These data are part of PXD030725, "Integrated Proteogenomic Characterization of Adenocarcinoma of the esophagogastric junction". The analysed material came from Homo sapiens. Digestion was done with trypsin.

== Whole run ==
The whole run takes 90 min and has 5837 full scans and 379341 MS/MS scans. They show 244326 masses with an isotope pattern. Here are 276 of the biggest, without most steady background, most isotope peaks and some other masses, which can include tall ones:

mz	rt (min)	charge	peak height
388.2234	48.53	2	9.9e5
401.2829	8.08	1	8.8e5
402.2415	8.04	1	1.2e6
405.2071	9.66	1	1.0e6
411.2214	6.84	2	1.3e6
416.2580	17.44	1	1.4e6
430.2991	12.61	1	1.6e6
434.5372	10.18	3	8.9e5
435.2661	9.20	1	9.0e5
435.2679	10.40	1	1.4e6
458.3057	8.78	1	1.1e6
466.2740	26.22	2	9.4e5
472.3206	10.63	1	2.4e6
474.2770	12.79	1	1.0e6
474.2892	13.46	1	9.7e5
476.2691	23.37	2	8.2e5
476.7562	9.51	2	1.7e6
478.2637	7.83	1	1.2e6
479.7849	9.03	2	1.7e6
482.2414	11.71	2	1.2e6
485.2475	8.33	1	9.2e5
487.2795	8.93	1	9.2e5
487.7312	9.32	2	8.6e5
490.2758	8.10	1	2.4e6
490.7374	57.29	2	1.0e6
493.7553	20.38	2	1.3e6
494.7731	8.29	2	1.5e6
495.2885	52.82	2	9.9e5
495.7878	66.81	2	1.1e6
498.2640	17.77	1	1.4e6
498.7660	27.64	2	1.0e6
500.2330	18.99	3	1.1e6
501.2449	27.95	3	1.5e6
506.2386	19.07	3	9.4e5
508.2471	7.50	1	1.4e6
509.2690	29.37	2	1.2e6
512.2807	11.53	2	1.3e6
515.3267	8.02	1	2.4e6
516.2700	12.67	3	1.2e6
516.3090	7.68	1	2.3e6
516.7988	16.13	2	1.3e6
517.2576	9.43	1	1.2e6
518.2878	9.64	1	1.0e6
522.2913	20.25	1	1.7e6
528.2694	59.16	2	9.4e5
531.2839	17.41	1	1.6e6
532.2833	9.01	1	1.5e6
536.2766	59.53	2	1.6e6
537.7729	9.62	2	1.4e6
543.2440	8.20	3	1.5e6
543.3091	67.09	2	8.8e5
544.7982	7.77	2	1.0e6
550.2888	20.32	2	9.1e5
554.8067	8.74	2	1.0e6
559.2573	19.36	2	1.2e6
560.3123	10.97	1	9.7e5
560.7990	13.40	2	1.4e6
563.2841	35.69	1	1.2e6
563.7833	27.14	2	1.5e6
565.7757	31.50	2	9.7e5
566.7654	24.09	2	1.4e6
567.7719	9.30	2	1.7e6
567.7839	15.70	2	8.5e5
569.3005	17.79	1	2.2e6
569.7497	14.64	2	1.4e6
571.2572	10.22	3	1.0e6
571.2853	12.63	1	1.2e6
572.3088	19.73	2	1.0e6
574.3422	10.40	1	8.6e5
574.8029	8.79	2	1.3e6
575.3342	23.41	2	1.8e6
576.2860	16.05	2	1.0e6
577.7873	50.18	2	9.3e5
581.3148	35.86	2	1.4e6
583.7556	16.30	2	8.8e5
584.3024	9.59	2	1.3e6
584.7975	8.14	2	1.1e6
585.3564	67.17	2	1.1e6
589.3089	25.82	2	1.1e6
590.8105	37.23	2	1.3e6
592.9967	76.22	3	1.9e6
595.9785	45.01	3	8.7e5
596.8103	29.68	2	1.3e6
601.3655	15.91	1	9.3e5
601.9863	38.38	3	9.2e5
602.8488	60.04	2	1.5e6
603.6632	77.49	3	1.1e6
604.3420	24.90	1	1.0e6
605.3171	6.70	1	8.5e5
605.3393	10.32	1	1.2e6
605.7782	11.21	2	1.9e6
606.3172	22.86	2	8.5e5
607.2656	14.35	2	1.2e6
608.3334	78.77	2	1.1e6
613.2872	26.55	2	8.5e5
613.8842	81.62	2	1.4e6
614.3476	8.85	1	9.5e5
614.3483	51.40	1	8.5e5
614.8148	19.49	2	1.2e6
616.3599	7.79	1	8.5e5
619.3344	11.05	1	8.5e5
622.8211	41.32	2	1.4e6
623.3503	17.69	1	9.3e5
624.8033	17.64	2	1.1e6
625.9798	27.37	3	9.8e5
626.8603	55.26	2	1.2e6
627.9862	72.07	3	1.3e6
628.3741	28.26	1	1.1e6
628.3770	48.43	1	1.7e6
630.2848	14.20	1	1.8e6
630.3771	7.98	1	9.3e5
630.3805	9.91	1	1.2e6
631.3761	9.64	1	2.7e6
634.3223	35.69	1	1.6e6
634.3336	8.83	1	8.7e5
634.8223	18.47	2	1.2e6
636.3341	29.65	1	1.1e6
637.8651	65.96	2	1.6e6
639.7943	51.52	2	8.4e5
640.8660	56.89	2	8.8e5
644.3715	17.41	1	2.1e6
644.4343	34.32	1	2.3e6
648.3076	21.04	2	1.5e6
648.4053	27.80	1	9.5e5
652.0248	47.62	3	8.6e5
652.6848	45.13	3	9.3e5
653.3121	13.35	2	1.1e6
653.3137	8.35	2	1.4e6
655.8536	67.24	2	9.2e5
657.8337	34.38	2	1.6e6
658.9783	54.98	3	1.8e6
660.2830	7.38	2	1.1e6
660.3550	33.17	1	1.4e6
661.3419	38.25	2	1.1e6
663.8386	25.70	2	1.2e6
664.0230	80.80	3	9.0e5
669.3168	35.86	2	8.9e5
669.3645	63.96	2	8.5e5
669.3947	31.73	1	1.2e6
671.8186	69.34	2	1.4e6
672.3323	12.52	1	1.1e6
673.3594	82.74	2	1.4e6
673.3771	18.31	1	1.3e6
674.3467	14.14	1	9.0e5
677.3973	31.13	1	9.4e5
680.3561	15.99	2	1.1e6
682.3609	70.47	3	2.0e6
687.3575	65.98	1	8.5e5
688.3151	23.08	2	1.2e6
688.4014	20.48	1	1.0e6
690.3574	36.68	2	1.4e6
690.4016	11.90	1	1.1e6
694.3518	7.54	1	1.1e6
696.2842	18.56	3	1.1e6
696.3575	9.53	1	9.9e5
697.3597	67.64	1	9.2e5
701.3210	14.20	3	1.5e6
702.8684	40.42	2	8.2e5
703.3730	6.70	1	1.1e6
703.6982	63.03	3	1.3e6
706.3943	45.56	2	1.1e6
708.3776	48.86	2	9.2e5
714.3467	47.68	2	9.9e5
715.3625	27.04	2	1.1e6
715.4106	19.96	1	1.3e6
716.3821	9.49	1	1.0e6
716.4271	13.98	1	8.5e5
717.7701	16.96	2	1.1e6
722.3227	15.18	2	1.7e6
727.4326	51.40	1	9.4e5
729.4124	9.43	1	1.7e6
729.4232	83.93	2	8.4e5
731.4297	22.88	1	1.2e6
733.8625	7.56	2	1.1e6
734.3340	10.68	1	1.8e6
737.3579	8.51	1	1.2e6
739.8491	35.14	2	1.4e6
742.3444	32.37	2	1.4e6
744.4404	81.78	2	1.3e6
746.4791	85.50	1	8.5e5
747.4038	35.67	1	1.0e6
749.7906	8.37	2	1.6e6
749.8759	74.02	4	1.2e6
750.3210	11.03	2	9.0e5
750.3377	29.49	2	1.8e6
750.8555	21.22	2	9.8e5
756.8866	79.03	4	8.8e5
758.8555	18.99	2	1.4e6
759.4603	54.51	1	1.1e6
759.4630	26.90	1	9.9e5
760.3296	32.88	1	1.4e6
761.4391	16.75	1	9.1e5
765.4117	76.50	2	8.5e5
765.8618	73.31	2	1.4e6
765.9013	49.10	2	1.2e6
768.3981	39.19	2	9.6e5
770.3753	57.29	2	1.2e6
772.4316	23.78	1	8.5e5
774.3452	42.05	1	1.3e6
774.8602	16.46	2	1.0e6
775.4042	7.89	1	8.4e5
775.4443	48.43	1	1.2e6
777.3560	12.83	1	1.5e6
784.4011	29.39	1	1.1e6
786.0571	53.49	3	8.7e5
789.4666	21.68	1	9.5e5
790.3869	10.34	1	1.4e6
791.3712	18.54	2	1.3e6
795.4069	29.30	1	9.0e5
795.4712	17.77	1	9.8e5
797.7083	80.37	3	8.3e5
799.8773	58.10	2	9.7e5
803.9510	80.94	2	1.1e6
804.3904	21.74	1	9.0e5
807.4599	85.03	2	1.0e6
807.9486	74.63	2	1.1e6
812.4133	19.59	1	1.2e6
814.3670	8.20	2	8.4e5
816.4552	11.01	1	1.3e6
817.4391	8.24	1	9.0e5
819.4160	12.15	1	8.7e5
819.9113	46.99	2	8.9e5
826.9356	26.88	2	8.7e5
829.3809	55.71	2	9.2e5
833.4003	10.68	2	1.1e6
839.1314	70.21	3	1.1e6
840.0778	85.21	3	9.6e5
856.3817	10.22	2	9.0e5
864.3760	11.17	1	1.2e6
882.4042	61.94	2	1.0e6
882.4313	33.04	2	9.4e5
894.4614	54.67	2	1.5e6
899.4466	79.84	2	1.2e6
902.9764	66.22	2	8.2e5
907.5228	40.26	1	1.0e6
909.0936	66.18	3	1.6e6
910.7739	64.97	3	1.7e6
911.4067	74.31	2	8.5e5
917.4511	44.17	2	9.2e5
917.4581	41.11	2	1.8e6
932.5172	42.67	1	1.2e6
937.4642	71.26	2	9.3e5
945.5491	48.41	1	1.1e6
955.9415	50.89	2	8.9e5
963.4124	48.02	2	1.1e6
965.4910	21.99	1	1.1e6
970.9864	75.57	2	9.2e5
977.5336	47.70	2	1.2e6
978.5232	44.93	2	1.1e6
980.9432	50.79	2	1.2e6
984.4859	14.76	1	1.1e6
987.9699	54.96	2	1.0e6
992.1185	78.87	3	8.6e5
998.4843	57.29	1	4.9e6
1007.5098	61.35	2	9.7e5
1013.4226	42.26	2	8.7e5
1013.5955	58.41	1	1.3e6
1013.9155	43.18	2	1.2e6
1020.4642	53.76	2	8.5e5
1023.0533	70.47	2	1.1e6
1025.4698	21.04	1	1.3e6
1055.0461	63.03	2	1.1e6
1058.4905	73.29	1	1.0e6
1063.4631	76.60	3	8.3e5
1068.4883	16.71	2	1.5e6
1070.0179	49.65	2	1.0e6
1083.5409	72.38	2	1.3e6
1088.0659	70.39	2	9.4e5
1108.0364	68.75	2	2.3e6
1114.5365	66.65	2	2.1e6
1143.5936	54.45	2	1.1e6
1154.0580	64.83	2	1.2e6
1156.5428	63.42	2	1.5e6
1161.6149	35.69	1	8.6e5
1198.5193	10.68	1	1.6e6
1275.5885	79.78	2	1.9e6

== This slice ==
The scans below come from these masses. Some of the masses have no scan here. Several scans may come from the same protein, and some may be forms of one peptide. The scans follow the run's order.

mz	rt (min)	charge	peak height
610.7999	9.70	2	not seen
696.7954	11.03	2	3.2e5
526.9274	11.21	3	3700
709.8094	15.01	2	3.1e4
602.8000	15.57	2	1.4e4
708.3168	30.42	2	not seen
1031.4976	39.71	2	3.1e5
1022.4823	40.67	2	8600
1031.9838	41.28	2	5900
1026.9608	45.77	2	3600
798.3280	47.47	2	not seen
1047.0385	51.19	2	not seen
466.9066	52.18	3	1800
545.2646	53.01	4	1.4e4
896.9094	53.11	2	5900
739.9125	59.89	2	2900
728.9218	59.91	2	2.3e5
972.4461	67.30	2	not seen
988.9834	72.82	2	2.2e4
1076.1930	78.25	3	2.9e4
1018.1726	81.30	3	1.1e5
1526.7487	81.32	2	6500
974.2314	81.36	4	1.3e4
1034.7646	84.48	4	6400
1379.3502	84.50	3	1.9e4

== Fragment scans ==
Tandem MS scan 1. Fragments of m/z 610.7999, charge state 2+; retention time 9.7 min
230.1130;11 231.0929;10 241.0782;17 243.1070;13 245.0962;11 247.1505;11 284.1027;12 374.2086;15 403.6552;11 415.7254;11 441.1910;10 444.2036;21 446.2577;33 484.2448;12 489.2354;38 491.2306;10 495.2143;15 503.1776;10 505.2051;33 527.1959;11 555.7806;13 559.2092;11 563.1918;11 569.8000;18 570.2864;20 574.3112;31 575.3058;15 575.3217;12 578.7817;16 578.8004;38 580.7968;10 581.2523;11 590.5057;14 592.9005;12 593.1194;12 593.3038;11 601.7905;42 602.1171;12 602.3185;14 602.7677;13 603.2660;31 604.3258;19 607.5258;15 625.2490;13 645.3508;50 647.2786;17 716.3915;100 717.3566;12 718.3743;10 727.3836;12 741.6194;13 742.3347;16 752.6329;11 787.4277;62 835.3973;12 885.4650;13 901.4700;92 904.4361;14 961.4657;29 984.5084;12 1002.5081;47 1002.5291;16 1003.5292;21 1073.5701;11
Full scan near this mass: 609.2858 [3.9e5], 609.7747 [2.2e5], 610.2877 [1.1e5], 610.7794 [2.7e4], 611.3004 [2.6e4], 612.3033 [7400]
Peptide call: M[Oxidation]ATNAAAQN[Deamidated]AIK, probability 0.90
Protein: Talin-1 (TLN1, Q9Y490)
Ions assigned: 446.2577 (y4), 505.2051 (b5), 559.2092 (b6-NH3), 574.3112 (y5), 578.8004 (precursor-CH4SO++), 601.7905 (precursor-H2O++), 645.3508 (y6), 647.2786 (b7), 716.3915 (y7), 787.4277 (y8), 901.4700 (y9), 984.5084 (y10-H2O), 1002.5291 (y10)

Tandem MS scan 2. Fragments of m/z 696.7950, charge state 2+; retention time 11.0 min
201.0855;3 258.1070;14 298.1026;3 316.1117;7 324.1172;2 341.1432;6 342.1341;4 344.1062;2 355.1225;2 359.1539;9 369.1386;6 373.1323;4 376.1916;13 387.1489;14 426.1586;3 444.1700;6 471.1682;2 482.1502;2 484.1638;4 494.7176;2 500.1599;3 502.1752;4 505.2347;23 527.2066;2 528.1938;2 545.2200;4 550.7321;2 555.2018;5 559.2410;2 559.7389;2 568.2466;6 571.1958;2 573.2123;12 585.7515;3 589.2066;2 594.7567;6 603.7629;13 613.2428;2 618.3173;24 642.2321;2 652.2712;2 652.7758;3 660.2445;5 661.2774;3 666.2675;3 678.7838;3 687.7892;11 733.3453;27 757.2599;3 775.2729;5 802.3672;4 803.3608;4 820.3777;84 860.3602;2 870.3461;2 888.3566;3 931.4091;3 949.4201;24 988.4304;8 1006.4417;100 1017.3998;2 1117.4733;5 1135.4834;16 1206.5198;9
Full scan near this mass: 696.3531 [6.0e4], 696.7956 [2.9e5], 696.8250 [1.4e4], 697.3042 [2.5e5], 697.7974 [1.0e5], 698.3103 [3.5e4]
Peptide call: ADAEGESDLENSR, probability 0.99
Protein: Talin-1 (TLN1, Q9Y490)
Ions assigned: 201.0855 (internal-AE), 258.1070 (b3), 298.1026 (internal-DAE-H2O), 316.1117 (internal-DAE), 359.1539 (a4), 369.1386 (b4-H2O), 373.1323 (internal-DAEG), 376.1916 (y3), 387.1489 (b4), 426.1586 (b5-H2O), 444.1700 (b5), 494.7176 (y9-H2O++), 505.2347 (y4), 545.2200 (a6), 555.2018 (b6-H2O), 559.2410 (y10-H2O++), 559.7389 (y10-H2O++ iso1), 568.2466 (y10++), 573.2123 (b6), 594.7567 (y11-H2O++), 603.7629 (y11++), 618.3173 (y5), 642.2321 (b7-H2O), 652.2712 (y12-H2O++), 652.7758 (y12-H2O++ iso1), 660.2445 (b7), 661.2774 (y12++), 687.7892 (precursor-H2O++), 733.3453 (y6), 757.2599 (b8-H2O), 775.2729 (b8), 802.3672 (y7-H2O), 820.3777 (y7), 860.3602 (a9), 870.3461 (b9-H2O), 888.3566 (b9), 931.4091 (y8-H2O), 949.4201 (y8), 988.4304 (y9-H2O), 1006.4417 (y9), 1017.3998 (b10), 1117.4733 (y10-H2O), 1135.4834 (y10), 1206.5198 (y11)

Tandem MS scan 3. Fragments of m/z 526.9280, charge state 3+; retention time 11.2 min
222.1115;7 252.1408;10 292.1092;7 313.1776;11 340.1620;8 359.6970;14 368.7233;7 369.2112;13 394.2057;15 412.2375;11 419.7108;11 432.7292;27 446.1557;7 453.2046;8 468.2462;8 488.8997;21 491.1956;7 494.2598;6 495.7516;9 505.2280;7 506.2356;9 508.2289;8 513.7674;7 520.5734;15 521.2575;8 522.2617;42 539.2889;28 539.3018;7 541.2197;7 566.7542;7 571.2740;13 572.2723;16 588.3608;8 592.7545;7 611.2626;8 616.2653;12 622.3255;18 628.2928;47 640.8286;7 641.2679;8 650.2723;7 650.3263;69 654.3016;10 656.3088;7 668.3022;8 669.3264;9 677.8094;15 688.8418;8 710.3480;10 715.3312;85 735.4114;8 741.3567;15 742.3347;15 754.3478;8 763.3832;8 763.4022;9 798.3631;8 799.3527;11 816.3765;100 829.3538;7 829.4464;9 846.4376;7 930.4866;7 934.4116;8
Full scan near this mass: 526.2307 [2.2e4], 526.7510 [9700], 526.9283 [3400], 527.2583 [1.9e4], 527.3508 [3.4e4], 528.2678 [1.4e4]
Peptide call: PPAQQQITSGQMHR, probability 0.99
Protein: Talin-1 (TLN1, Q9Y490)
Ions assigned: 222.1115 (y3++), 394.2057 (b4), 505.2280 (b5-NH3), 521.2575 (precursor-NH3+++), 522.2617 (b5), 571.2740 (y4), 611.2626 (y5-NH3), 622.3255 (a6), 628.2928 (y5), 650.3263 (b6), 715.3312 (y6), 735.4114 (a7), 741.3567 (y13++), 763.4022 (b7), 798.3631 (y7-H2O), 799.3527 (y7-NH3), 816.3765 (y7), 846.4376 (b8-H2O)

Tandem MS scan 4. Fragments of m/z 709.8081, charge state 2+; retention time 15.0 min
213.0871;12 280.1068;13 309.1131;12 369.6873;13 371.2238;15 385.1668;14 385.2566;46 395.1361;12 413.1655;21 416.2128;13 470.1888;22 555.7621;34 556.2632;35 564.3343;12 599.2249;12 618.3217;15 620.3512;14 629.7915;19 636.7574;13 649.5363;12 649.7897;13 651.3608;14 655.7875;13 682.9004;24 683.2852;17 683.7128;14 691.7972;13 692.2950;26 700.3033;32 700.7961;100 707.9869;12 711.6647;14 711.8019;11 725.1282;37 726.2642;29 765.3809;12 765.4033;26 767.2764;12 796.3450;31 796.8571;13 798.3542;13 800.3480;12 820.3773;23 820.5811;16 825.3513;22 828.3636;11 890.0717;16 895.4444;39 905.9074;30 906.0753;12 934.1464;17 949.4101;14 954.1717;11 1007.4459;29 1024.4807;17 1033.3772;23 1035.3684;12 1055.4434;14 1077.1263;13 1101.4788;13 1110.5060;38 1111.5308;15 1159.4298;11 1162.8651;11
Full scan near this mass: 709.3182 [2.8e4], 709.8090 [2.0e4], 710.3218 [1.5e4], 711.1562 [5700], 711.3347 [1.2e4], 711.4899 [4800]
Peptide call: [Delta:H(2)C(2)]-ADAEGESDLENSR, probability 0.35; or C[Carbamidomethyl]FSEENHEPLR via the M+1 peak, probability 0.15
More than one sequence is compatible with the scan.
Protein: Talin-1 (TLN1, Q9Y490), if the peptide is right
Ions assigned, taking the likeliest candidate: 213.0871 (b2), 413.1655 (b4), 470.1888 (b5), 599.2249 (b6), 618.3217 (y5), 700.7961 (precursor-H2O++), 820.3773 (y7), 949.4101 (y8)

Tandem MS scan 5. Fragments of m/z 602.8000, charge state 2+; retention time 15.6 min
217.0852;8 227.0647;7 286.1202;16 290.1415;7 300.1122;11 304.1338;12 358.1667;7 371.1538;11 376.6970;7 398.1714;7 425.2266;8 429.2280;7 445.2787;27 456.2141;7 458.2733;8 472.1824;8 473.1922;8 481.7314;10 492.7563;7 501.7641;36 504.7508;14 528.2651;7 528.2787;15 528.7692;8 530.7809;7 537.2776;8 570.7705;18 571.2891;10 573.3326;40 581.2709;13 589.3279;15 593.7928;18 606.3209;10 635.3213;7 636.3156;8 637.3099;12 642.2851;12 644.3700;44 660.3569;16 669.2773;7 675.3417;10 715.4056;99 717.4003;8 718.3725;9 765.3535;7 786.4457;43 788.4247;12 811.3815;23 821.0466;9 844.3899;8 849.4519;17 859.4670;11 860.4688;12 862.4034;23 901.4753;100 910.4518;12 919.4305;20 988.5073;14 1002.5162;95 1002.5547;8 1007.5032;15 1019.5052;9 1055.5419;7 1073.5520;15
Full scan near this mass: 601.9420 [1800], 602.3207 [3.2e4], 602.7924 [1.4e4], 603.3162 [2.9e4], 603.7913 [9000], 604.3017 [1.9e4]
Peptide call: MATN[Deamidated]AAAQNAIK, probability 0.99
Protein: Talin-1 (TLN1, Q9Y490)
Ions assigned: 286.1202 (b3-H2O), 304.1338 (b3), 445.2787 (y4), 472.1824 (b5-H2O), 492.7563 (y10-H2O++), 501.7641 (y10++), 528.2787 (y11-H2O++), 528.7692 (y11-NH3++), 537.2776 (y11++), 573.3326 (y5), 593.7928 (precursor-H2O++), 644.3700 (y6), 715.4056 (y7), 786.4457 (y8), 901.4753 (y9), 1002.5162 (y10), 1055.5419 (y11-H2O), 1073.5520 (y11)

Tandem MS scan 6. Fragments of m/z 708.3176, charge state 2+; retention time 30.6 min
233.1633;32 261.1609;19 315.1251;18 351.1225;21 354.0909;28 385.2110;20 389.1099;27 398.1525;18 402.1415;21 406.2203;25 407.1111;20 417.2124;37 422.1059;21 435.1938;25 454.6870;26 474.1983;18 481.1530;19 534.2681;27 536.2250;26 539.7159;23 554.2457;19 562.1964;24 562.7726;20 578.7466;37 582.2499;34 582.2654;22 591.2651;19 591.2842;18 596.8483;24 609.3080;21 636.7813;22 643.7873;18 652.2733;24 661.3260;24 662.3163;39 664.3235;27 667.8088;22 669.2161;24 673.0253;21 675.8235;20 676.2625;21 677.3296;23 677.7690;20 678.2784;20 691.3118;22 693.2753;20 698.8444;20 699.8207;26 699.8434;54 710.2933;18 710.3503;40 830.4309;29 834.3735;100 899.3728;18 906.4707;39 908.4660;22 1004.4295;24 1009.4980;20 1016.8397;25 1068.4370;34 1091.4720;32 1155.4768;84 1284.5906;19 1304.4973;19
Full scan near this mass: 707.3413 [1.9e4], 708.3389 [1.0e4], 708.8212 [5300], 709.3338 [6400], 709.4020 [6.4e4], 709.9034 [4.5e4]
Peptide call: IFSSM[Oxidation]GDAGEMVR, probability 0.99
Protein: Talin-1 (TLN1, Q9Y490) (or a close relative)
Ions assigned: 233.1633 (a2), 261.1609 (b2), 417.2124 (b4-H2O), 534.2681 (y4), 582.2654 (b5), 591.2842 (y5), 662.3163 (y6), 834.3735 (y8), 1068.4370 (y10), 1091.4720 (y11-CH4SO), 1155.4768 (y11)

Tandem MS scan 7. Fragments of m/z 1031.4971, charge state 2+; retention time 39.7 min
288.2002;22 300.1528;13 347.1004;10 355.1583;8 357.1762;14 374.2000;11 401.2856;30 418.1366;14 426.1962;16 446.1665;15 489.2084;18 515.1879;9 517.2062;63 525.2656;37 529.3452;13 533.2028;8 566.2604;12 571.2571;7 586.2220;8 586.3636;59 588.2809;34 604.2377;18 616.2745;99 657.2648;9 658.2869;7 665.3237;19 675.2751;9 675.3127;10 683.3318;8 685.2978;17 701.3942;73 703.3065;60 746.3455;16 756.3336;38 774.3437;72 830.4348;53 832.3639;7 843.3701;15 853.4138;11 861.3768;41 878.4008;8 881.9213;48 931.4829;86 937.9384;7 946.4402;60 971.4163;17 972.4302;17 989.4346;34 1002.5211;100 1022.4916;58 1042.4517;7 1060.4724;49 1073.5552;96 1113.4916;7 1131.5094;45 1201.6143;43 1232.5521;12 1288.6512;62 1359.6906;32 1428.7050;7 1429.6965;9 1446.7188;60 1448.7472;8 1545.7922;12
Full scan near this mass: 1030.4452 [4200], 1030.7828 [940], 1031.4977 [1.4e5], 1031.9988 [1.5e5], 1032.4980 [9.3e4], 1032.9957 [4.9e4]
Peptide call: AVEGC[Carbamidomethyl]VSASQAATEDGQLLR, probability 0.99
Protein: Talin-1 (TLN1, Q9Y490)
Ions assigned: 288.2002 (y2), 300.1528 (b3), 347.1004 (internal-EGC[Carbamidomethyl]), 357.1762 (b4), 401.2856 (y3), 446.1665 (internal-VEGC[Carbamidomethyl]), 489.2084 (a5), 517.2062 (b5), 529.3452 (y4), 586.3636 (y5), 588.2809 (a6), 616.2745 (b6), 675.3127 (a7), 685.2978 (b7-H2O), 701.3942 (y6), 703.3065 (b7), 746.3455 (a8), 756.3336 (b8-H2O), 774.3437 (b8), 830.4348 (y7), 843.3701 (b9-H2O), 853.4138 (y16++), 861.3768 (b9), 881.9213 (y17++), 931.4829 (y8), 937.9384 (y18-NH3++), 946.4402 (y18++), 971.4163 (b10-H2O), 989.4346 (b10), 1002.5211 (y9), 1022.4916 (precursor-H2O++), 1042.4517 (b11-H2O), 1060.4724 (b11), 1073.5552 (y10), 1113.4916 (b12-H2O), 1131.5094 (b12), 1201.6143 (y11), 1232.5521 (b13), 1288.6512 (y12), 1359.6906 (y13), 1428.7050 (y14-H2O), 1429.6965 (y14-NH3), 1446.7188 (y14), 1545.7922 (y15)

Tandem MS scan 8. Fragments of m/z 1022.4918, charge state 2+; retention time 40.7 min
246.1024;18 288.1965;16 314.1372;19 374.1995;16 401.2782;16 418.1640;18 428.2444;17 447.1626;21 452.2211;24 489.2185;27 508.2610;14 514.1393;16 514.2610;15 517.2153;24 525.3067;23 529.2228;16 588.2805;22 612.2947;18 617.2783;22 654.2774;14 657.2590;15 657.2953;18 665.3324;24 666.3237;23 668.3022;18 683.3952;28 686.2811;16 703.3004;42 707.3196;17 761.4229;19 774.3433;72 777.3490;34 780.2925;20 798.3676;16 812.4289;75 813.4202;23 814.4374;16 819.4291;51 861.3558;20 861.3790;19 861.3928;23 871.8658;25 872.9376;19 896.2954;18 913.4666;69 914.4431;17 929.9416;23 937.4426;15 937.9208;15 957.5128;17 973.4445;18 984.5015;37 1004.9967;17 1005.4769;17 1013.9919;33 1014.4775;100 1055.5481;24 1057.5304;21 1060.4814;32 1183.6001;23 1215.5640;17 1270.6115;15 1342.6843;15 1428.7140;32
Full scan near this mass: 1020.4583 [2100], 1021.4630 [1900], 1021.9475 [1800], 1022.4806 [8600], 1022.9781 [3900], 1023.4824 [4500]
Relative to scan 7, this peptide measures about 18.01 Da lighter. Shared peaks include that scan's b5, b7, b8, b9 and b11. Moved by the same mass: that scan's y6 to 683.3952, y7 to 812.4289, y8 to 913.4666, y9 to 984.5015, y10 to 1055.5481.
Peptide call: AVEGC[Carbamidomethyl]VSASQAATED[Dehydrated]GQLLR, probability 0.75
Protein: Talin-1 (TLN1, Q9Y490), if the peptide is right
Ions assigned: 517.2153 (b5), 683.3952 (y6), 703.3004 (b7), 774.3433 (b8), 812.4289 (y7), 861.3790 (b9), 913.4666 (y8), 937.4426 (y18++), 984.5015 (y9), 1013.9919 (precursor-NH3++), 1055.5481 (y10), 1060.4814 (b11), 1183.6001 (y11), 1428.7140 (y14)

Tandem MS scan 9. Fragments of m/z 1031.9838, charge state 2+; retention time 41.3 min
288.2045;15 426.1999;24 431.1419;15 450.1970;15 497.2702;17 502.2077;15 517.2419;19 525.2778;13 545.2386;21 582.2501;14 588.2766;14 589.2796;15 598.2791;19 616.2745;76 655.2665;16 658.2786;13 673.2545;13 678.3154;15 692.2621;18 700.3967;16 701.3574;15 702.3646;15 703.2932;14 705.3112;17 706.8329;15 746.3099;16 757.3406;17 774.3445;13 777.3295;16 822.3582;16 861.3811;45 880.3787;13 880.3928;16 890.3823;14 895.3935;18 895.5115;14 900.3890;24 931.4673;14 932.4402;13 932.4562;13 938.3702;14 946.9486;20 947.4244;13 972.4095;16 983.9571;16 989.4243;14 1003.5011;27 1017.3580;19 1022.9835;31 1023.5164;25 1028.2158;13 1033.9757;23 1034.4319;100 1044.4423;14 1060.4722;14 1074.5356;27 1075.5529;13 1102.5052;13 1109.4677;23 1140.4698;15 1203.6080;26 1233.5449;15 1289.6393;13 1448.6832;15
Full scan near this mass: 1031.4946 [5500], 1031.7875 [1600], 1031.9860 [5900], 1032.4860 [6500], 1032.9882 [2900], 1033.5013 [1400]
Against scan 7, the neutral mass is about 0.97 Da heavier. Recurring here: scan 7's b6, b8, b9, b10, b11 and y2. Moved by the same mass: that scan's y6 to 702.3646, y8 to 932.4562, y9 to 1003.5011, y10 to 1074.5356, y12 to 1289.6393.
Peptide call: AVEGC[Carbamidomethyl]VSASQAATEDGQ[Deamidated]LLR, probability 0.65; or AVEGC[Carbamidomethyl]VSASQAATEDGQLLR[Deamidated], probability 0.05
The doubt is over which residue is modified.
Protein: Talin-1 (TLN1, Q9Y490), if the peptide is right
Ions assigned, taking the likeliest candidate: 288.2045 (y2), 431.1419 (internal-EDGQ[Deamidated]), 588.2766 (a6), 616.2745 (b6), 702.3646 (y6), 774.3445 (b8), 861.3811 (b9), 932.4562 (y8), 946.9486 (y18++), 972.4095 (b10-NH3), 989.4243 (b10), 1003.5011 (y9), 1022.9835 (precursor-H2O++), 1060.4722 (b11), 1074.5356 (y10), 1289.6393 (y12)

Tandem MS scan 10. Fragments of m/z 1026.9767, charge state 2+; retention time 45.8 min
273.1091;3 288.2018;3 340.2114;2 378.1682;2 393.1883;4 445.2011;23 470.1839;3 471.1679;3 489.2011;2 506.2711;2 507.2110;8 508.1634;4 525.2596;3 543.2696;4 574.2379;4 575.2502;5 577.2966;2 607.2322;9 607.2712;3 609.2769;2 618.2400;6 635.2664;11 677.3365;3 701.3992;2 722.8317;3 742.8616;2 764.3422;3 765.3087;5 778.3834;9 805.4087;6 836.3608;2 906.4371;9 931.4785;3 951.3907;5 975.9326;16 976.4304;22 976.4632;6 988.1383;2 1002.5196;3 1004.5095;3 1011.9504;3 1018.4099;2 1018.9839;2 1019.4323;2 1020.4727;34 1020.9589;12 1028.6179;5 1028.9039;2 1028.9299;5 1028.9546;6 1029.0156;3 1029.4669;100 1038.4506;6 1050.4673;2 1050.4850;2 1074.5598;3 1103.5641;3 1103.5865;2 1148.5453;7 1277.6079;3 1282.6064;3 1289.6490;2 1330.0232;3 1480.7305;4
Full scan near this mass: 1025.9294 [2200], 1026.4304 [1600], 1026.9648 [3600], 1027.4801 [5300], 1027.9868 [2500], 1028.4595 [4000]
Peptide call: AVEGC[Trioxidation]VSASQAATEDGQLLR, probability 0.35
Protein: Talin-1 (TLN1, Q9Y490), if the peptide is right
Ions assigned: 288.2018 (y2), 508.1634 (b5), 607.2322 (b6), 701.3992 (y6), 765.3087 (b8), 931.4785 (y8), 1002.5196 (y9)

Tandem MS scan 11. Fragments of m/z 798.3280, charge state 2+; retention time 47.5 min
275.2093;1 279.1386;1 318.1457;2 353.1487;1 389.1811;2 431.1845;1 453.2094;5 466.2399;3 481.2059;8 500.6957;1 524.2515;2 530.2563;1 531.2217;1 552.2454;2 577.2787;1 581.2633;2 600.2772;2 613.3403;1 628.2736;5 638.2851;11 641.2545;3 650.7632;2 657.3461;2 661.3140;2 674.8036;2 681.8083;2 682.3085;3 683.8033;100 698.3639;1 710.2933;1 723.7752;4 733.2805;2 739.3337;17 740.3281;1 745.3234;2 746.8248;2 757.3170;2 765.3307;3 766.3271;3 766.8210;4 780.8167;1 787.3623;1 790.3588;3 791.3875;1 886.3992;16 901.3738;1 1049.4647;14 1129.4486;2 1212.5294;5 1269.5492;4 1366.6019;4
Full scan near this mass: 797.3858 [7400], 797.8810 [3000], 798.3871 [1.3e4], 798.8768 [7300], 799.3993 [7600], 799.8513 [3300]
Peptide call: DHFGLEGDEESTM[Oxidation]L, probability 0.55
Protein: Talin-1 (TLN1, Q9Y490), if the peptide is right
Ions assigned: 279.1386 (y2), 500.6957 (b9++), 723.7752 (b13-H2O++), 766.3271 (precursor-CH4SO++), 1129.4486 (b10)

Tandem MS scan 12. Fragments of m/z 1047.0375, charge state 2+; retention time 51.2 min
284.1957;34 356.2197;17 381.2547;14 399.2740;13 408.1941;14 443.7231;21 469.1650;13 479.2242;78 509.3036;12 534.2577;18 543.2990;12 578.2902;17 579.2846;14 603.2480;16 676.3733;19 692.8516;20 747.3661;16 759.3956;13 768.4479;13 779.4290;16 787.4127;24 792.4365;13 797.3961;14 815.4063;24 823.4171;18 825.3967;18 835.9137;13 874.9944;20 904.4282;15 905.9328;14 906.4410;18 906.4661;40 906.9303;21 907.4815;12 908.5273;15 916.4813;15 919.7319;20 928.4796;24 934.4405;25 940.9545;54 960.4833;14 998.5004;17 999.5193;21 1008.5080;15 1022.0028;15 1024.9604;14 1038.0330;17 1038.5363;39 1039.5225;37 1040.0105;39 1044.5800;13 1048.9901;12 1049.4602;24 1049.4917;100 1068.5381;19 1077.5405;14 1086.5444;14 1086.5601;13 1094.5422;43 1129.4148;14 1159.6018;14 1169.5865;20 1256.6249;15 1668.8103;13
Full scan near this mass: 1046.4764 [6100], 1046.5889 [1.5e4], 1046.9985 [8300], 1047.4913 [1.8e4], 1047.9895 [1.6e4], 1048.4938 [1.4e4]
Peptide call: VIAAATQC[Carbamidomethyl]ALSTSQLVAC[Carbamidomethyl]TK, probability 0.90
Protein: Talin-1 (TLN1, Q9Y490)
Ions assigned: 284.1957 (b3), 408.1941 (y3), 479.2242 (y4), 509.3036 (b6-H2O), 578.2902 (y5), 787.4127 (a8), 797.3961 (b8-H2O), 815.4063 (b8), 825.3967 (y15-H2O++), 906.4661 (y8), 940.9545 (y18++), 999.5193 (b10), 1038.0330 (precursor-H2O++), 1038.5363 (precursor-NH3++), 1068.5381 (b11-H2O), 1086.5601 (b11), 1094.5422 (y10), 1169.5865 (b12-H2O), 1256.6249 (b13-H2O)

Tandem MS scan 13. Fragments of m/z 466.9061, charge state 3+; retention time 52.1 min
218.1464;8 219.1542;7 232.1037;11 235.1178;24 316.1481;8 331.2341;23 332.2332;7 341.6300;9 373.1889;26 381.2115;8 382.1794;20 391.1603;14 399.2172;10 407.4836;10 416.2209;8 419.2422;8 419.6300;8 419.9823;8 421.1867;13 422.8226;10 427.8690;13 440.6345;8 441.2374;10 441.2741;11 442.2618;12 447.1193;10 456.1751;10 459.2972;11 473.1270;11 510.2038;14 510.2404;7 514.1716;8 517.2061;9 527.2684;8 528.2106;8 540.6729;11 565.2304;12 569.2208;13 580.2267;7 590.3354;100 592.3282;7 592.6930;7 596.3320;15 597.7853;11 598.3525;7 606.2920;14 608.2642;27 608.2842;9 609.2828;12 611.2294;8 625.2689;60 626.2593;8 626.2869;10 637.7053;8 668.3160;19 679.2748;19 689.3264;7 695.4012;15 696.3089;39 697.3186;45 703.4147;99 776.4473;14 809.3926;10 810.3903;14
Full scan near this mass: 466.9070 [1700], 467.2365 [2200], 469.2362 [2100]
Peptide call: PHFQDALMQLAK, probability 0.99
Protein: Talin-1 (TLN1, Q9Y490)
Ions assigned: 218.1464 (y2), 235.1178 (b2), 331.2341 (y3), 373.1889 (internal-LMQ), 391.1603 (internal-FQD), 442.2618 (y4-NH3), 459.2972 (y4), 510.2404 (b4), 590.3354 (y5), 625.2689 (b5), 668.3160 (a6), 679.2748 (b6-NH3), 696.3089 (b6), 703.4147 (y6), 809.3926 (b7)

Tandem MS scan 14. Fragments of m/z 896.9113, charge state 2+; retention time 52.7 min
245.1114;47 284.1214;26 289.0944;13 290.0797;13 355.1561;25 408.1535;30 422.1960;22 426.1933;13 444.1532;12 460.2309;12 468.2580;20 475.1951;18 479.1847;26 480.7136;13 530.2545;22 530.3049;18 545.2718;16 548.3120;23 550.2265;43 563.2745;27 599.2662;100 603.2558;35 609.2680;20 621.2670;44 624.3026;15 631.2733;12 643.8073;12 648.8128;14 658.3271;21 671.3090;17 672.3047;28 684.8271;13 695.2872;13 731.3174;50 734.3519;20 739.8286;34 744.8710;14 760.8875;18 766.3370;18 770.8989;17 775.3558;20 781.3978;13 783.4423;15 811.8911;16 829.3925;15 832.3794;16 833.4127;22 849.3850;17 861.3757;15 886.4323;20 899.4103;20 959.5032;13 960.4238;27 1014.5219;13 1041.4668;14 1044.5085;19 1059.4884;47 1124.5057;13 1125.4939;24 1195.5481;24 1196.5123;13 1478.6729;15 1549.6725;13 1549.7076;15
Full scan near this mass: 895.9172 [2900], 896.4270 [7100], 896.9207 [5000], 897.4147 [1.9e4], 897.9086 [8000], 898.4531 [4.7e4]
Peptide call: TEDSGLQTQVIAAATQC[Carbamidomethyl], probability 0.99
Protein: Talin-1 (TLN1, Q9Y490)
Ions assigned: 289.0944 (y2-H2O), 290.0797 (y2-NH3), 408.1535 (y3), 479.1847 (y4), 550.2265 (y5), 603.2558 (b6), 621.2670 (y6), 731.3174 (b7), 734.3519 (y7), 833.4127 (y8), 960.4238 (b9), 1041.4668 (b10-H2O), 1044.5085 (y10-H2O), 1059.4884 (b10)

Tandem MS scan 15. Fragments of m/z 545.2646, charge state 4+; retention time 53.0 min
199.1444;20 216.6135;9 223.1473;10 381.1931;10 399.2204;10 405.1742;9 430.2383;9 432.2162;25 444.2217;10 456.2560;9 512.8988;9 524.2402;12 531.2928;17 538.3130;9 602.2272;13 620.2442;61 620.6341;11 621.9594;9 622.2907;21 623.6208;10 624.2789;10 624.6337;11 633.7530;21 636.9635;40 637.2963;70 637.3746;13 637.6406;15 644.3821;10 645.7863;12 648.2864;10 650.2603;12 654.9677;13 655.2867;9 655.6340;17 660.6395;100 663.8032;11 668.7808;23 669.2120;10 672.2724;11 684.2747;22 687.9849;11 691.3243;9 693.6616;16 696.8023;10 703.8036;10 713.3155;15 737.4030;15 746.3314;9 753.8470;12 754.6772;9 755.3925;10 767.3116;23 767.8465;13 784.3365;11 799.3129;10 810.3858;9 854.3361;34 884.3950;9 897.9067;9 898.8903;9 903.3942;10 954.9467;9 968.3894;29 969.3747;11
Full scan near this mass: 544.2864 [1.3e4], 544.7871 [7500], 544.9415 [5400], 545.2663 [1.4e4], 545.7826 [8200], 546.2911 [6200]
Peptide call: VVAPTISSPVC[Carbamidomethyl]QEQLVEAGR plus a calcium ion in place of two protons (+37.947 Da), site not determined, probability 0.40
Protein: Talin-1 (TLN1, Q9Y490), if the peptide is right
Ions assigned: 199.1444 (b2), 216.6135 (y4++), 432.2162 (y4), 531.2928 (y5), 644.3821 (y6), 655.2867 (y11-NH3++), 663.8032 (y11++), 703.8036 (y12-NH3++), 755.3925 (y7-NH3), 897.9067 (y16-NH3++), 954.9467 (y17++)

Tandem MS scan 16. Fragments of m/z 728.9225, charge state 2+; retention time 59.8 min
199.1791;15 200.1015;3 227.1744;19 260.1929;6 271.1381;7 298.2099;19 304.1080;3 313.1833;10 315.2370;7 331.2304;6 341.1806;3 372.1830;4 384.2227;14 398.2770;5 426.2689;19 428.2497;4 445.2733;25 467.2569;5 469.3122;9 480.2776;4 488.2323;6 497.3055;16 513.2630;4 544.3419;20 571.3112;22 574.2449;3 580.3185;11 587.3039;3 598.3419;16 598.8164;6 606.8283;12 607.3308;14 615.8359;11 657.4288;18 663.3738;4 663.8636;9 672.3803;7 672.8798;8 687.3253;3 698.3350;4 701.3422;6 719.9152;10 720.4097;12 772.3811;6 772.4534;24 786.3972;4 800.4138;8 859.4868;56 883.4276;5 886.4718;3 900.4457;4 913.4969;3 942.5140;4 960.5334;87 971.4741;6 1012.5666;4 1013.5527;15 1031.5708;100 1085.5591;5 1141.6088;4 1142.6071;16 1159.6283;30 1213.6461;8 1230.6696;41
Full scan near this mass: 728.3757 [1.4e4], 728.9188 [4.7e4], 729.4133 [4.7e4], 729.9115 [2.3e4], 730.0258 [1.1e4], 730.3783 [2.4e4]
Peptide call: ILAQATSDLVNAIK, probability 0.99
Protein: Talin-1 (TLN1, Q9Y490)
Ions assigned: 199.1791 (a2), 200.1015 (internal-AQ), 227.1744 (b2), 260.1929 (y2), 271.1381 (internal-AQA), 298.2099 (b3), 313.1833 (internal-LAQ), 331.2304 (y3), 384.2227 (internal-LAQA), 398.2770 (a4), 426.2689 (b4), 428.2497 (y4-NH3), 445.2733 (y4), 469.3122 (a5), 480.2776 (b5-NH3), 497.3055 (b5), 544.3419 (y5), 571.3112 (y11-H2O++), 580.3185 (y11++), 606.8283 (y12-H2O++), 607.3308 (y12-NH3++), 615.8359 (y12++), 657.4288 (y6), 663.3738 (y13-H2O++), 663.8636 (y13-NH3++), 672.3803 (y13++), 672.8798 (y13++ iso1), 719.9152 (precursor-H2O++), 720.4097 (precursor-NH3++), 772.4534 (y7), 800.4138 (b8), 859.4868 (y8), 913.4969 (b9), 942.5140 (y9-H2O), 960.5334 (y9), 1012.5666 (b10), 1013.5527 (y10-H2O), 1031.5708 (y10), 1141.6088 (y11-H2O), 1142.6071 (y11-NH3), 1159.6283 (y11), 1213.6461 (y12-NH3), 1230.6696 (y12)

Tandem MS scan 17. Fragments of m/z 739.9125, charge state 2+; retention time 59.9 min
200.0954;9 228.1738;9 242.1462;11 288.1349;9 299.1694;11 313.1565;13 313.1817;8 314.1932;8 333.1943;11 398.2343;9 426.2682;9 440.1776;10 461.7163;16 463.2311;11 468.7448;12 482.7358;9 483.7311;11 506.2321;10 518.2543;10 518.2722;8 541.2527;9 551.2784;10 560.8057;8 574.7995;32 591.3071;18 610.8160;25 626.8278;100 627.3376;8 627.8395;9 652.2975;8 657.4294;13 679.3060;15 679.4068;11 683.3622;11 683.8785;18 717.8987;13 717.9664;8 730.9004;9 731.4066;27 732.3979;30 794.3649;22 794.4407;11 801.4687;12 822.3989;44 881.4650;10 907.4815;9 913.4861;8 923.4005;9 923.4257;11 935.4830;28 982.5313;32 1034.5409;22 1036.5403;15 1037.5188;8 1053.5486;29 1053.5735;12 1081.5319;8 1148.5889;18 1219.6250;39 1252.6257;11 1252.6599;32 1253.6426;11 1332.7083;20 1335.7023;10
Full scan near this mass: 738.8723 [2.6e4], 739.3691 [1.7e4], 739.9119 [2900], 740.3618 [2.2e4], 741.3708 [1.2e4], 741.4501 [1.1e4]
Compared with scan 16, the neutral mass is about 21.98 Da heavier. The peaks in common include scan 16's b4 and y6. Shifted by that mass: scan 16's b8 to 822.3989, b9 to 935.4830, b10 to 1034.5409, y7 to 794.4407, y8 to 881.4650.
Peptide call: ILAQATSDLVNAIK plus a sodium ion in place of a proton (+21.982 Da), site not determined, probability 0.90
Protein: Talin-1 (TLN1, Q9Y490)
Ions assigned: 299.1694 (internal-NAI), 426.2682 (b4), 518.2722 (y10-H2O++), 591.3071 (y11++), 626.8278 (y12++), 657.4294 (y6), 683.3622 (y13++), 730.9004 (precursor-H2O++), 731.4066 (precursor-NH3++), 794.4407 (y7), 822.3989 (b8), 881.4650 (y8), 907.4815 (a9), 935.4830 (b9), 982.5313 (y9), 1034.5409 (b10), 1036.5403 (y10-NH3), 1053.5486 (y10), 1148.5889 (b11), 1219.6250 (b12), 1252.6599 (y12), 1332.7083 (b13)

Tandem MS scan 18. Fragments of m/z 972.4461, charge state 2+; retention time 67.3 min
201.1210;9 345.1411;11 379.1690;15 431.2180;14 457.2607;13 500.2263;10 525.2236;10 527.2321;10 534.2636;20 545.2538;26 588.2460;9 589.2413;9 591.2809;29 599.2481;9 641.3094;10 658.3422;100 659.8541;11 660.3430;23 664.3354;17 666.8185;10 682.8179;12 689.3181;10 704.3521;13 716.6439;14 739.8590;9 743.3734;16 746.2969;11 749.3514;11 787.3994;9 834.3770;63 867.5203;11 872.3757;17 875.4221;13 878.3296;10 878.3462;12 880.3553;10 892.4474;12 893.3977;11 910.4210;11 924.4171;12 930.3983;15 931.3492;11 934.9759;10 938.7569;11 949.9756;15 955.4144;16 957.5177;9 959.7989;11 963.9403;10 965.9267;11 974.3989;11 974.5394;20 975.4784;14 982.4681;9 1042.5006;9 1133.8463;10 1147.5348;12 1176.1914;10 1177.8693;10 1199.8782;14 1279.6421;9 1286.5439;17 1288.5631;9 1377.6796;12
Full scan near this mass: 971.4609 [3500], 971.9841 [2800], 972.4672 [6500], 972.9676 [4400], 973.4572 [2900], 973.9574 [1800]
Against scan 6, the neutral mass is about 528.26 Da heavier. Recurring here: scan 6's y4, y5 and y8.
Peptide call: TVTENIFSSMGDAGEMVR, probability 0.75
Protein: Talin-1 (TLN1, Q9Y490), if the peptide is right
Ions assigned: 201.1210 (b2), 345.1411 (internal-TEN), 431.2180 (b4), 534.2636 (y4), 545.2538 (b5), 591.2809 (y5), 641.3094 (b6-NH3), 658.3422 (b6), 787.3994 (b7-H2O), 834.3770 (y8), 872.3757 (y16++), 875.4221 (b8-NH3), 892.4474 (b8), 963.9403 (precursor-NH3++), 1286.5439 (y12)

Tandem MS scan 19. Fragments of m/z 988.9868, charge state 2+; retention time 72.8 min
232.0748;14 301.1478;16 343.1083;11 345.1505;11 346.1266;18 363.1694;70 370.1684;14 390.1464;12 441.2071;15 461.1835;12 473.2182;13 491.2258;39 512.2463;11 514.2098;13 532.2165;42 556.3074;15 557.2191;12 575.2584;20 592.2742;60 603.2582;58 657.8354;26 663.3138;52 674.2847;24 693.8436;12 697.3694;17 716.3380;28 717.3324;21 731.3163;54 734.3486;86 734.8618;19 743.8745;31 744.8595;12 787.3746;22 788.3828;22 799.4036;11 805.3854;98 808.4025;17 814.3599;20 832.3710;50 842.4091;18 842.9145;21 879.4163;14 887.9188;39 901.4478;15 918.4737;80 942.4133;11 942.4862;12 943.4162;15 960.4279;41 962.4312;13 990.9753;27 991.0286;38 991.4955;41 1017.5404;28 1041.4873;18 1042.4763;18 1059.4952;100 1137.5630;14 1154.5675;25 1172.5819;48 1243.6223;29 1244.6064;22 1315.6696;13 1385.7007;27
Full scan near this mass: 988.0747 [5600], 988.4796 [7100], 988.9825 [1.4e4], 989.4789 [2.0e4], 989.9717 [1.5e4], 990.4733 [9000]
Compared with scan 14, the neutral mass is about 184.15 Da heavier. Recurring here: that scan's b6, b7, b9 and b10. Shifted by that mass: scan 14's y8 to 1017.5404 (y10 here).
Peptide call: TEDSGLQTQVIAAATQC[Carbamidomethyl]AL, probability 0.99
Protein: Talin-1 (TLN1, Q9Y490)
Ions assigned: 232.0748 (internal-C[Carbamidomethyl]A), 346.1266 (b3), 363.1694 (y3), 390.1464 (internal-TQC[Carbamidomethyl]), 461.1835 (internal-ATQC[Carbamidomethyl]), 473.2182 (y4-H2O), 491.2258 (y4), 575.2584 (y5-NH3), 592.2742 (y5), 603.2582 (b6), 663.3138 (y6), 716.3380 (y7-H2O), 717.3324 (y7-NH3), 731.3163 (b7), 734.3486 (y7), 787.3746 (y8-H2O), 788.3828 (y8-H2O iso1), 805.3854 (y8), 814.3599 (b8-H2O), 832.3710 (b8), 901.4478 (y9-NH3), 918.4737 (y9), 942.4133 (b9-H2O), 943.4162 (b9-NH3), 960.4279 (b9), 1017.5404 (y10), 1041.4873 (b10-H2O), 1042.4763 (b10-NH3), 1059.4952 (b10), 1154.5675 (b11-H2O), 1172.5819 (b11), 1243.6223 (b12), 1385.7007 (b14)

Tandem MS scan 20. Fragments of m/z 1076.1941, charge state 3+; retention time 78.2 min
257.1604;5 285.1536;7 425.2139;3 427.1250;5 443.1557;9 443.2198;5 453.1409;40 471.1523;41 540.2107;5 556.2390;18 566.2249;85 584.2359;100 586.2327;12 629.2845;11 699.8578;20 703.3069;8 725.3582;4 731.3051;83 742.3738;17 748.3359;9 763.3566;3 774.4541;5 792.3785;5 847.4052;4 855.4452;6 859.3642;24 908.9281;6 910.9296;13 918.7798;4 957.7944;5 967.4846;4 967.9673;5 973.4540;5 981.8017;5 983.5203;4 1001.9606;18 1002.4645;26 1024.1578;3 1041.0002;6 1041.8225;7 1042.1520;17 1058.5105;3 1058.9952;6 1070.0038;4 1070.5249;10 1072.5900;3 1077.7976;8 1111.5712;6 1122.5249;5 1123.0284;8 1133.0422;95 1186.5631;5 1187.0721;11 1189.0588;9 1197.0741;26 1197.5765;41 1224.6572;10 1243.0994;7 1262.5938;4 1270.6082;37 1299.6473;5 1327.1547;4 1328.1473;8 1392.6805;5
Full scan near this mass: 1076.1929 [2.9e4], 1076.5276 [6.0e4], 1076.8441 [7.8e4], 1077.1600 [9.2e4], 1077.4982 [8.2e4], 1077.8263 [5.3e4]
Peptide call: VGQASGELLQQIGESDTDPHFQDALMQLAK, probability 0.90
Protein: Talin-1 (TLN1, Q9Y490)
Ions assigned: 257.1604 (a3), 285.1536 (b3), 425.2139 (b5-H2O), 443.2198 (b5), 629.2845 (b7), 699.8578 (y12++), 725.3582 (b8-NH3), 742.3738 (b8), 774.4541 (y7), 855.4452 (b9), 908.9281 (y16++), 973.4540 (y17++), 983.5203 (b10), 1001.9606 (y18++), 1002.4645 (y18++ iso1), 1024.1578 (y28+++), 1058.5105 (y19++), 1070.5249 (precursor-NH3+++), 1111.5712 (b11), 1122.5249 (y20++), 1123.0284 (y20++ iso1), 1186.5631 (y21++), 1187.0721 (y21++ iso1), 1224.6572 (b12), 1243.0994 (y22++), 1262.5938 (b24++), 1299.6473 (y23++), 1392.6805 (y25++)

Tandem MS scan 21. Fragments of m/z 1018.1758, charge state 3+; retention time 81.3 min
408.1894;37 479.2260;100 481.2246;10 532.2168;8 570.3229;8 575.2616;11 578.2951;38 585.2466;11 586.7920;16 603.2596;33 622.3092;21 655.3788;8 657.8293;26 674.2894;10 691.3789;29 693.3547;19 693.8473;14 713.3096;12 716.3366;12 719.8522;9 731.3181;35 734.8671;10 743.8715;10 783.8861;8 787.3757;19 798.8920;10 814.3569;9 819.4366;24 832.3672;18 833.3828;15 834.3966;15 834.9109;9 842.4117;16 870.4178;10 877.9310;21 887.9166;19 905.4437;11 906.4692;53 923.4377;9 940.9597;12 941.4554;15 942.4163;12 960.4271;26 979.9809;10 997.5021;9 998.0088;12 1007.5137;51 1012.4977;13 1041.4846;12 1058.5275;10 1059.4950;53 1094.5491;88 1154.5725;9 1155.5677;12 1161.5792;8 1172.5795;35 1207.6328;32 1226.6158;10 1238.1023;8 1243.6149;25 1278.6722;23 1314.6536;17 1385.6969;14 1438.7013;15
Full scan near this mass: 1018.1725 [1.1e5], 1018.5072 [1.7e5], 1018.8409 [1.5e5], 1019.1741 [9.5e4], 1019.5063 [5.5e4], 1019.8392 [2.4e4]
Compared with scan 12, this peptide measures about 959.45 Da heavier. Shared peaks include that scan's y3, y4, y5, y8, y10 and y18++. Moved by the same mass: scan 12's b3 to 1243.6149 (b12 here).
Peptide call: TEDSGLQTQVIAAATQC[Carbamidomethyl]ALSTSQLVAC[Carbamidomethyl]TK, probability 0.99
Protein: Talin-1 (TLN1, Q9Y490)
Ions assigned: 408.1894 (y3), 479.2260 (y4), 575.2616 (a6), 578.2951 (y5), 585.2466 (b6-H2O), 603.2596 (b6), 691.3789 (y6), 713.3096 (b7-H2O), 719.8522 (y13++), 731.3181 (b7), 783.8861 (y14++), 814.3569 (b8-H2O), 819.4366 (y7), 832.3672 (b8), 834.3966 (y15++), 905.4437 (y17++), 906.4692 (y8), 940.9597 (y18++), 941.4554 (y18++ iso1), 942.4163 (b9-H2O), 960.4271 (b9), 997.5021 (y19++), 998.0088 (y19++ iso1), 1007.5137 (y9), 1012.4977 (precursor-NH3+++), 1041.4846 (b10-H2O), 1059.4950 (b10), 1094.5491 (y10), 1154.5725 (b11-H2O), 1155.5677 (b11-H2O iso1), 1161.5792 (y22++), 1172.5795 (b11), 1207.6328 (y11), 1243.6149 (b12), 1278.6722 (y12), 1314.6536 (b13), 1385.6969 (b14), 1438.7013 (y13)

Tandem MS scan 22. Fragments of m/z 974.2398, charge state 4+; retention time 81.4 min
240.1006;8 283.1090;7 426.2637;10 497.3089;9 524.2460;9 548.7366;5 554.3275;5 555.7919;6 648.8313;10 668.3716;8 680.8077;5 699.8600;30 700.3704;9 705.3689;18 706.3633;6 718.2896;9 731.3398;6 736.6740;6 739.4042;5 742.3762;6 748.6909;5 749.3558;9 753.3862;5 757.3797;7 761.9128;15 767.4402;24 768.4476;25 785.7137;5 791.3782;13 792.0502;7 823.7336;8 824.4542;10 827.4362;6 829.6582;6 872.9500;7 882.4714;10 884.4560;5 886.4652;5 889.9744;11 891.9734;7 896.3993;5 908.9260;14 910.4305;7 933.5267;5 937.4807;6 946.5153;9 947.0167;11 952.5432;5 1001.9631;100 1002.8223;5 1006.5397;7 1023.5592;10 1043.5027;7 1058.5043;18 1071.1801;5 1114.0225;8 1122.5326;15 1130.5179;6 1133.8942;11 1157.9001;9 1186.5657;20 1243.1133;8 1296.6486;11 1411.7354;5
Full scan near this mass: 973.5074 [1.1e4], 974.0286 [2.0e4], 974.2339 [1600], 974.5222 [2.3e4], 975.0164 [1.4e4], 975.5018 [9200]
Compared with scan 20, this peptide measures about 667.37 Da heavier. Recurring here: scan 20's y12++, y16++, y18++, y19++, y20++, y21++ and y22++. Moved by the same mass: that scan's b7 to 1296.6486 (b14 here).
Peptide call: LLQAAGNVGQASGELLQQIGESDTDPHFQDALMQLAK, probability 0.90
Protein: Talin-1 (TLN1, Q9Y490)
Ions assigned: 426.2637 (b4), 497.3089 (b5), 554.3275 (b6), 668.3716 (b7), 699.8600 (y12++), 748.6909 (y20+++), 757.3797 (y13++), 767.4402 (b8), 791.3782 (y21+++), 824.4542 (b9), 908.9260 (y16++), 1001.9631 (y18++), 1006.5397 (b11-NH3), 1023.5592 (b11), 1058.5043 (y19++), 1114.0225 (y20-NH3++), 1122.5326 (y20++), 1186.5657 (y21++), 1243.1133 (y22++), 1296.6486 (b14)

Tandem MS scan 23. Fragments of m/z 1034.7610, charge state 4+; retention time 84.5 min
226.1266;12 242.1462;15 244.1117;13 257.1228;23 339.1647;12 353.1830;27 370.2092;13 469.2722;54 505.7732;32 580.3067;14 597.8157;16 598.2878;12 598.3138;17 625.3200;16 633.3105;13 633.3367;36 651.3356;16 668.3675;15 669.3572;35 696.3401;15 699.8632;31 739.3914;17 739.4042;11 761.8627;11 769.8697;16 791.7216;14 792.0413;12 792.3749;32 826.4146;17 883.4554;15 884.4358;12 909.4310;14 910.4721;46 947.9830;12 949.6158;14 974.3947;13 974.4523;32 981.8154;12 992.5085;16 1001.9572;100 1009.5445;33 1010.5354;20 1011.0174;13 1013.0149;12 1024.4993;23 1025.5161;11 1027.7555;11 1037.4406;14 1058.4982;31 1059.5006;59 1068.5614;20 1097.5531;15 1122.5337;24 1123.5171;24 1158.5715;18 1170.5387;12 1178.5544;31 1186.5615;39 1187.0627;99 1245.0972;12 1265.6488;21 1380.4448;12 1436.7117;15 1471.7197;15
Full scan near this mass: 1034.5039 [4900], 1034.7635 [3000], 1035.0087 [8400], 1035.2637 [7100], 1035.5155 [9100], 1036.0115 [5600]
Relative to scan 22, this peptide measures about 242.08 Da heavier. Shared peaks include that scan's y12++, y18++, y19++, y20++ and y21++. Shifted by that mass: that scan's b5 to 739.4042 (b7 here), b7 to 910.4721 (b9 here), b8 to 1009.5445 (b10 here), b11 to 1265.6488 (b13 here).
Peptide call: QNLLQAAGNVGQASGELLQQIGESDTDPHFQDALMQLAK, probability 0.90
Protein: Talin-1 (TLN1, Q9Y490)
Ions assigned: 257.1228 (internal-GQA), 339.1647 (b3-NH3), 370.2092 (internal-LQQ), 469.2722 (b4), 580.3067 (b5-NH3), 651.3356 (y11++), 668.3675 (b6), 699.8632 (y12++), 739.4042 (b7), 910.4721 (b9), 992.5085 (b10-NH3), 1001.9572 (y18++), 1009.5445 (b10), 1058.4982 (y19++), 1122.5337 (y20++), 1186.5615 (y21++), 1187.0627 (y21++ iso1), 1265.6488 (b13), 1471.7197 (y27++)

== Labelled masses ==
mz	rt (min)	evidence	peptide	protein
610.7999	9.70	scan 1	M[Oxidation]ATNAAAQN[Deamidated]AIK	TLN1
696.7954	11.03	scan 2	ADAEGESDLENSR	TLN1
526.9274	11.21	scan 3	PPAQQQITSGQMHR	TLN1
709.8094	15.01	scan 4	[Delta:H(2)C(2)]-ADAEGESDLENSR (only a guess)	TLN1, if the peptide is right
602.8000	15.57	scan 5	MATN[Deamidated]AAAQNAIK	TLN1
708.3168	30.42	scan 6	IFSSM[Oxidation]GDAGEMVR	TLN1 (or a close relative)
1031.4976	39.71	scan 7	AVEGC[Carbamidomethyl]VSASQAATEDGQLLR	TLN1
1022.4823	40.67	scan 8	AVEGC[Carbamidomethyl]VSASQAATED[Dehydrated]GQLLR (uncertain)	TLN1, if the peptide is right
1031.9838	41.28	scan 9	AVEGC[Carbamidomethyl]VSASQAATEDGQ[Deamidated]LLR (uncertain)	TLN1, if the peptide is right
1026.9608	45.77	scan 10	AVEGC[Trioxidation]VSASQAATEDGQLLR (only a guess)	TLN1, if the peptide is right
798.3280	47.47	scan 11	DHFGLEGDEESTM[Oxidation]L (uncertain)	TLN1, if the peptide is right
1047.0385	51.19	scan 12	VIAAATQC[Carbamidomethyl]ALSTSQLVAC[Carbamidomethyl]TK	TLN1
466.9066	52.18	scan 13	PHFQDALMQLAK	TLN1
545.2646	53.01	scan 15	VVAPTISSPVC[Carbamidomethyl]QEQLVEAGR, carrying a calcium ion in place of two protons (+37.947 Da) at an undetermined site (only a guess)	TLN1, if the peptide is right
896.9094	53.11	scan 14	TEDSGLQTQVIAAATQC[Carbamidomethyl]	TLN1
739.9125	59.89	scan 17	ILAQATSDLVNAIK with a sodium ion in place of a proton (+21.982 Da); the site is not settled	TLN1
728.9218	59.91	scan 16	ILAQATSDLVNAIK	TLN1
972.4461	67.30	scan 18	TVTENIFSSMGDAGEMVR (uncertain)	TLN1, if the peptide is right
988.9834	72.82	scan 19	TEDSGLQTQVIAAATQC[Carbamidomethyl]AL	TLN1
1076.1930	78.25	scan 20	VGQASGELLQQIGESDTDPHFQDALMQLAK	TLN1
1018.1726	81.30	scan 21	TEDSGLQTQVIAAATQC[Carbamidomethyl]ALSTSQLVAC[Carbamidomethyl]TK	TLN1
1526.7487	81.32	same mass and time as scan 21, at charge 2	TEDSGLQTQVIAAATQC[Carbamidomethyl]ALSTSQLVAC[Carbamidomethyl]TK	TLN1
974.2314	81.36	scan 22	LLQAAGNVGQASGELLQQIGESDTDPHFQDALMQLAK	TLN1
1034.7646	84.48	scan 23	QNLLQAAGNVGQASGELLQQIGESDTDPHFQDALMQLAK	TLN1
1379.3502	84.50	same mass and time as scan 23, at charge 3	QNLLQAAGNVGQASGELLQQIGESDTDPHFQDALMQLAK	TLN1

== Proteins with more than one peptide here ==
- Scans 1, 2, 3, 5, 6, 7, 12, 13, 14, 16, 17, 19, 20, 21, 22 and 23: 14 peptides of Talin-1 (TLN1, Q9Y490). These scans cover residues 469-482, 635-673, 693-721, 746-765, 812-824, 828-854 and 899-910 of its 2541 residues. 1 of the peptides could also come from a close relative. Scans 4, 8, 9, 10, 11, 15 and 18 may belong here too.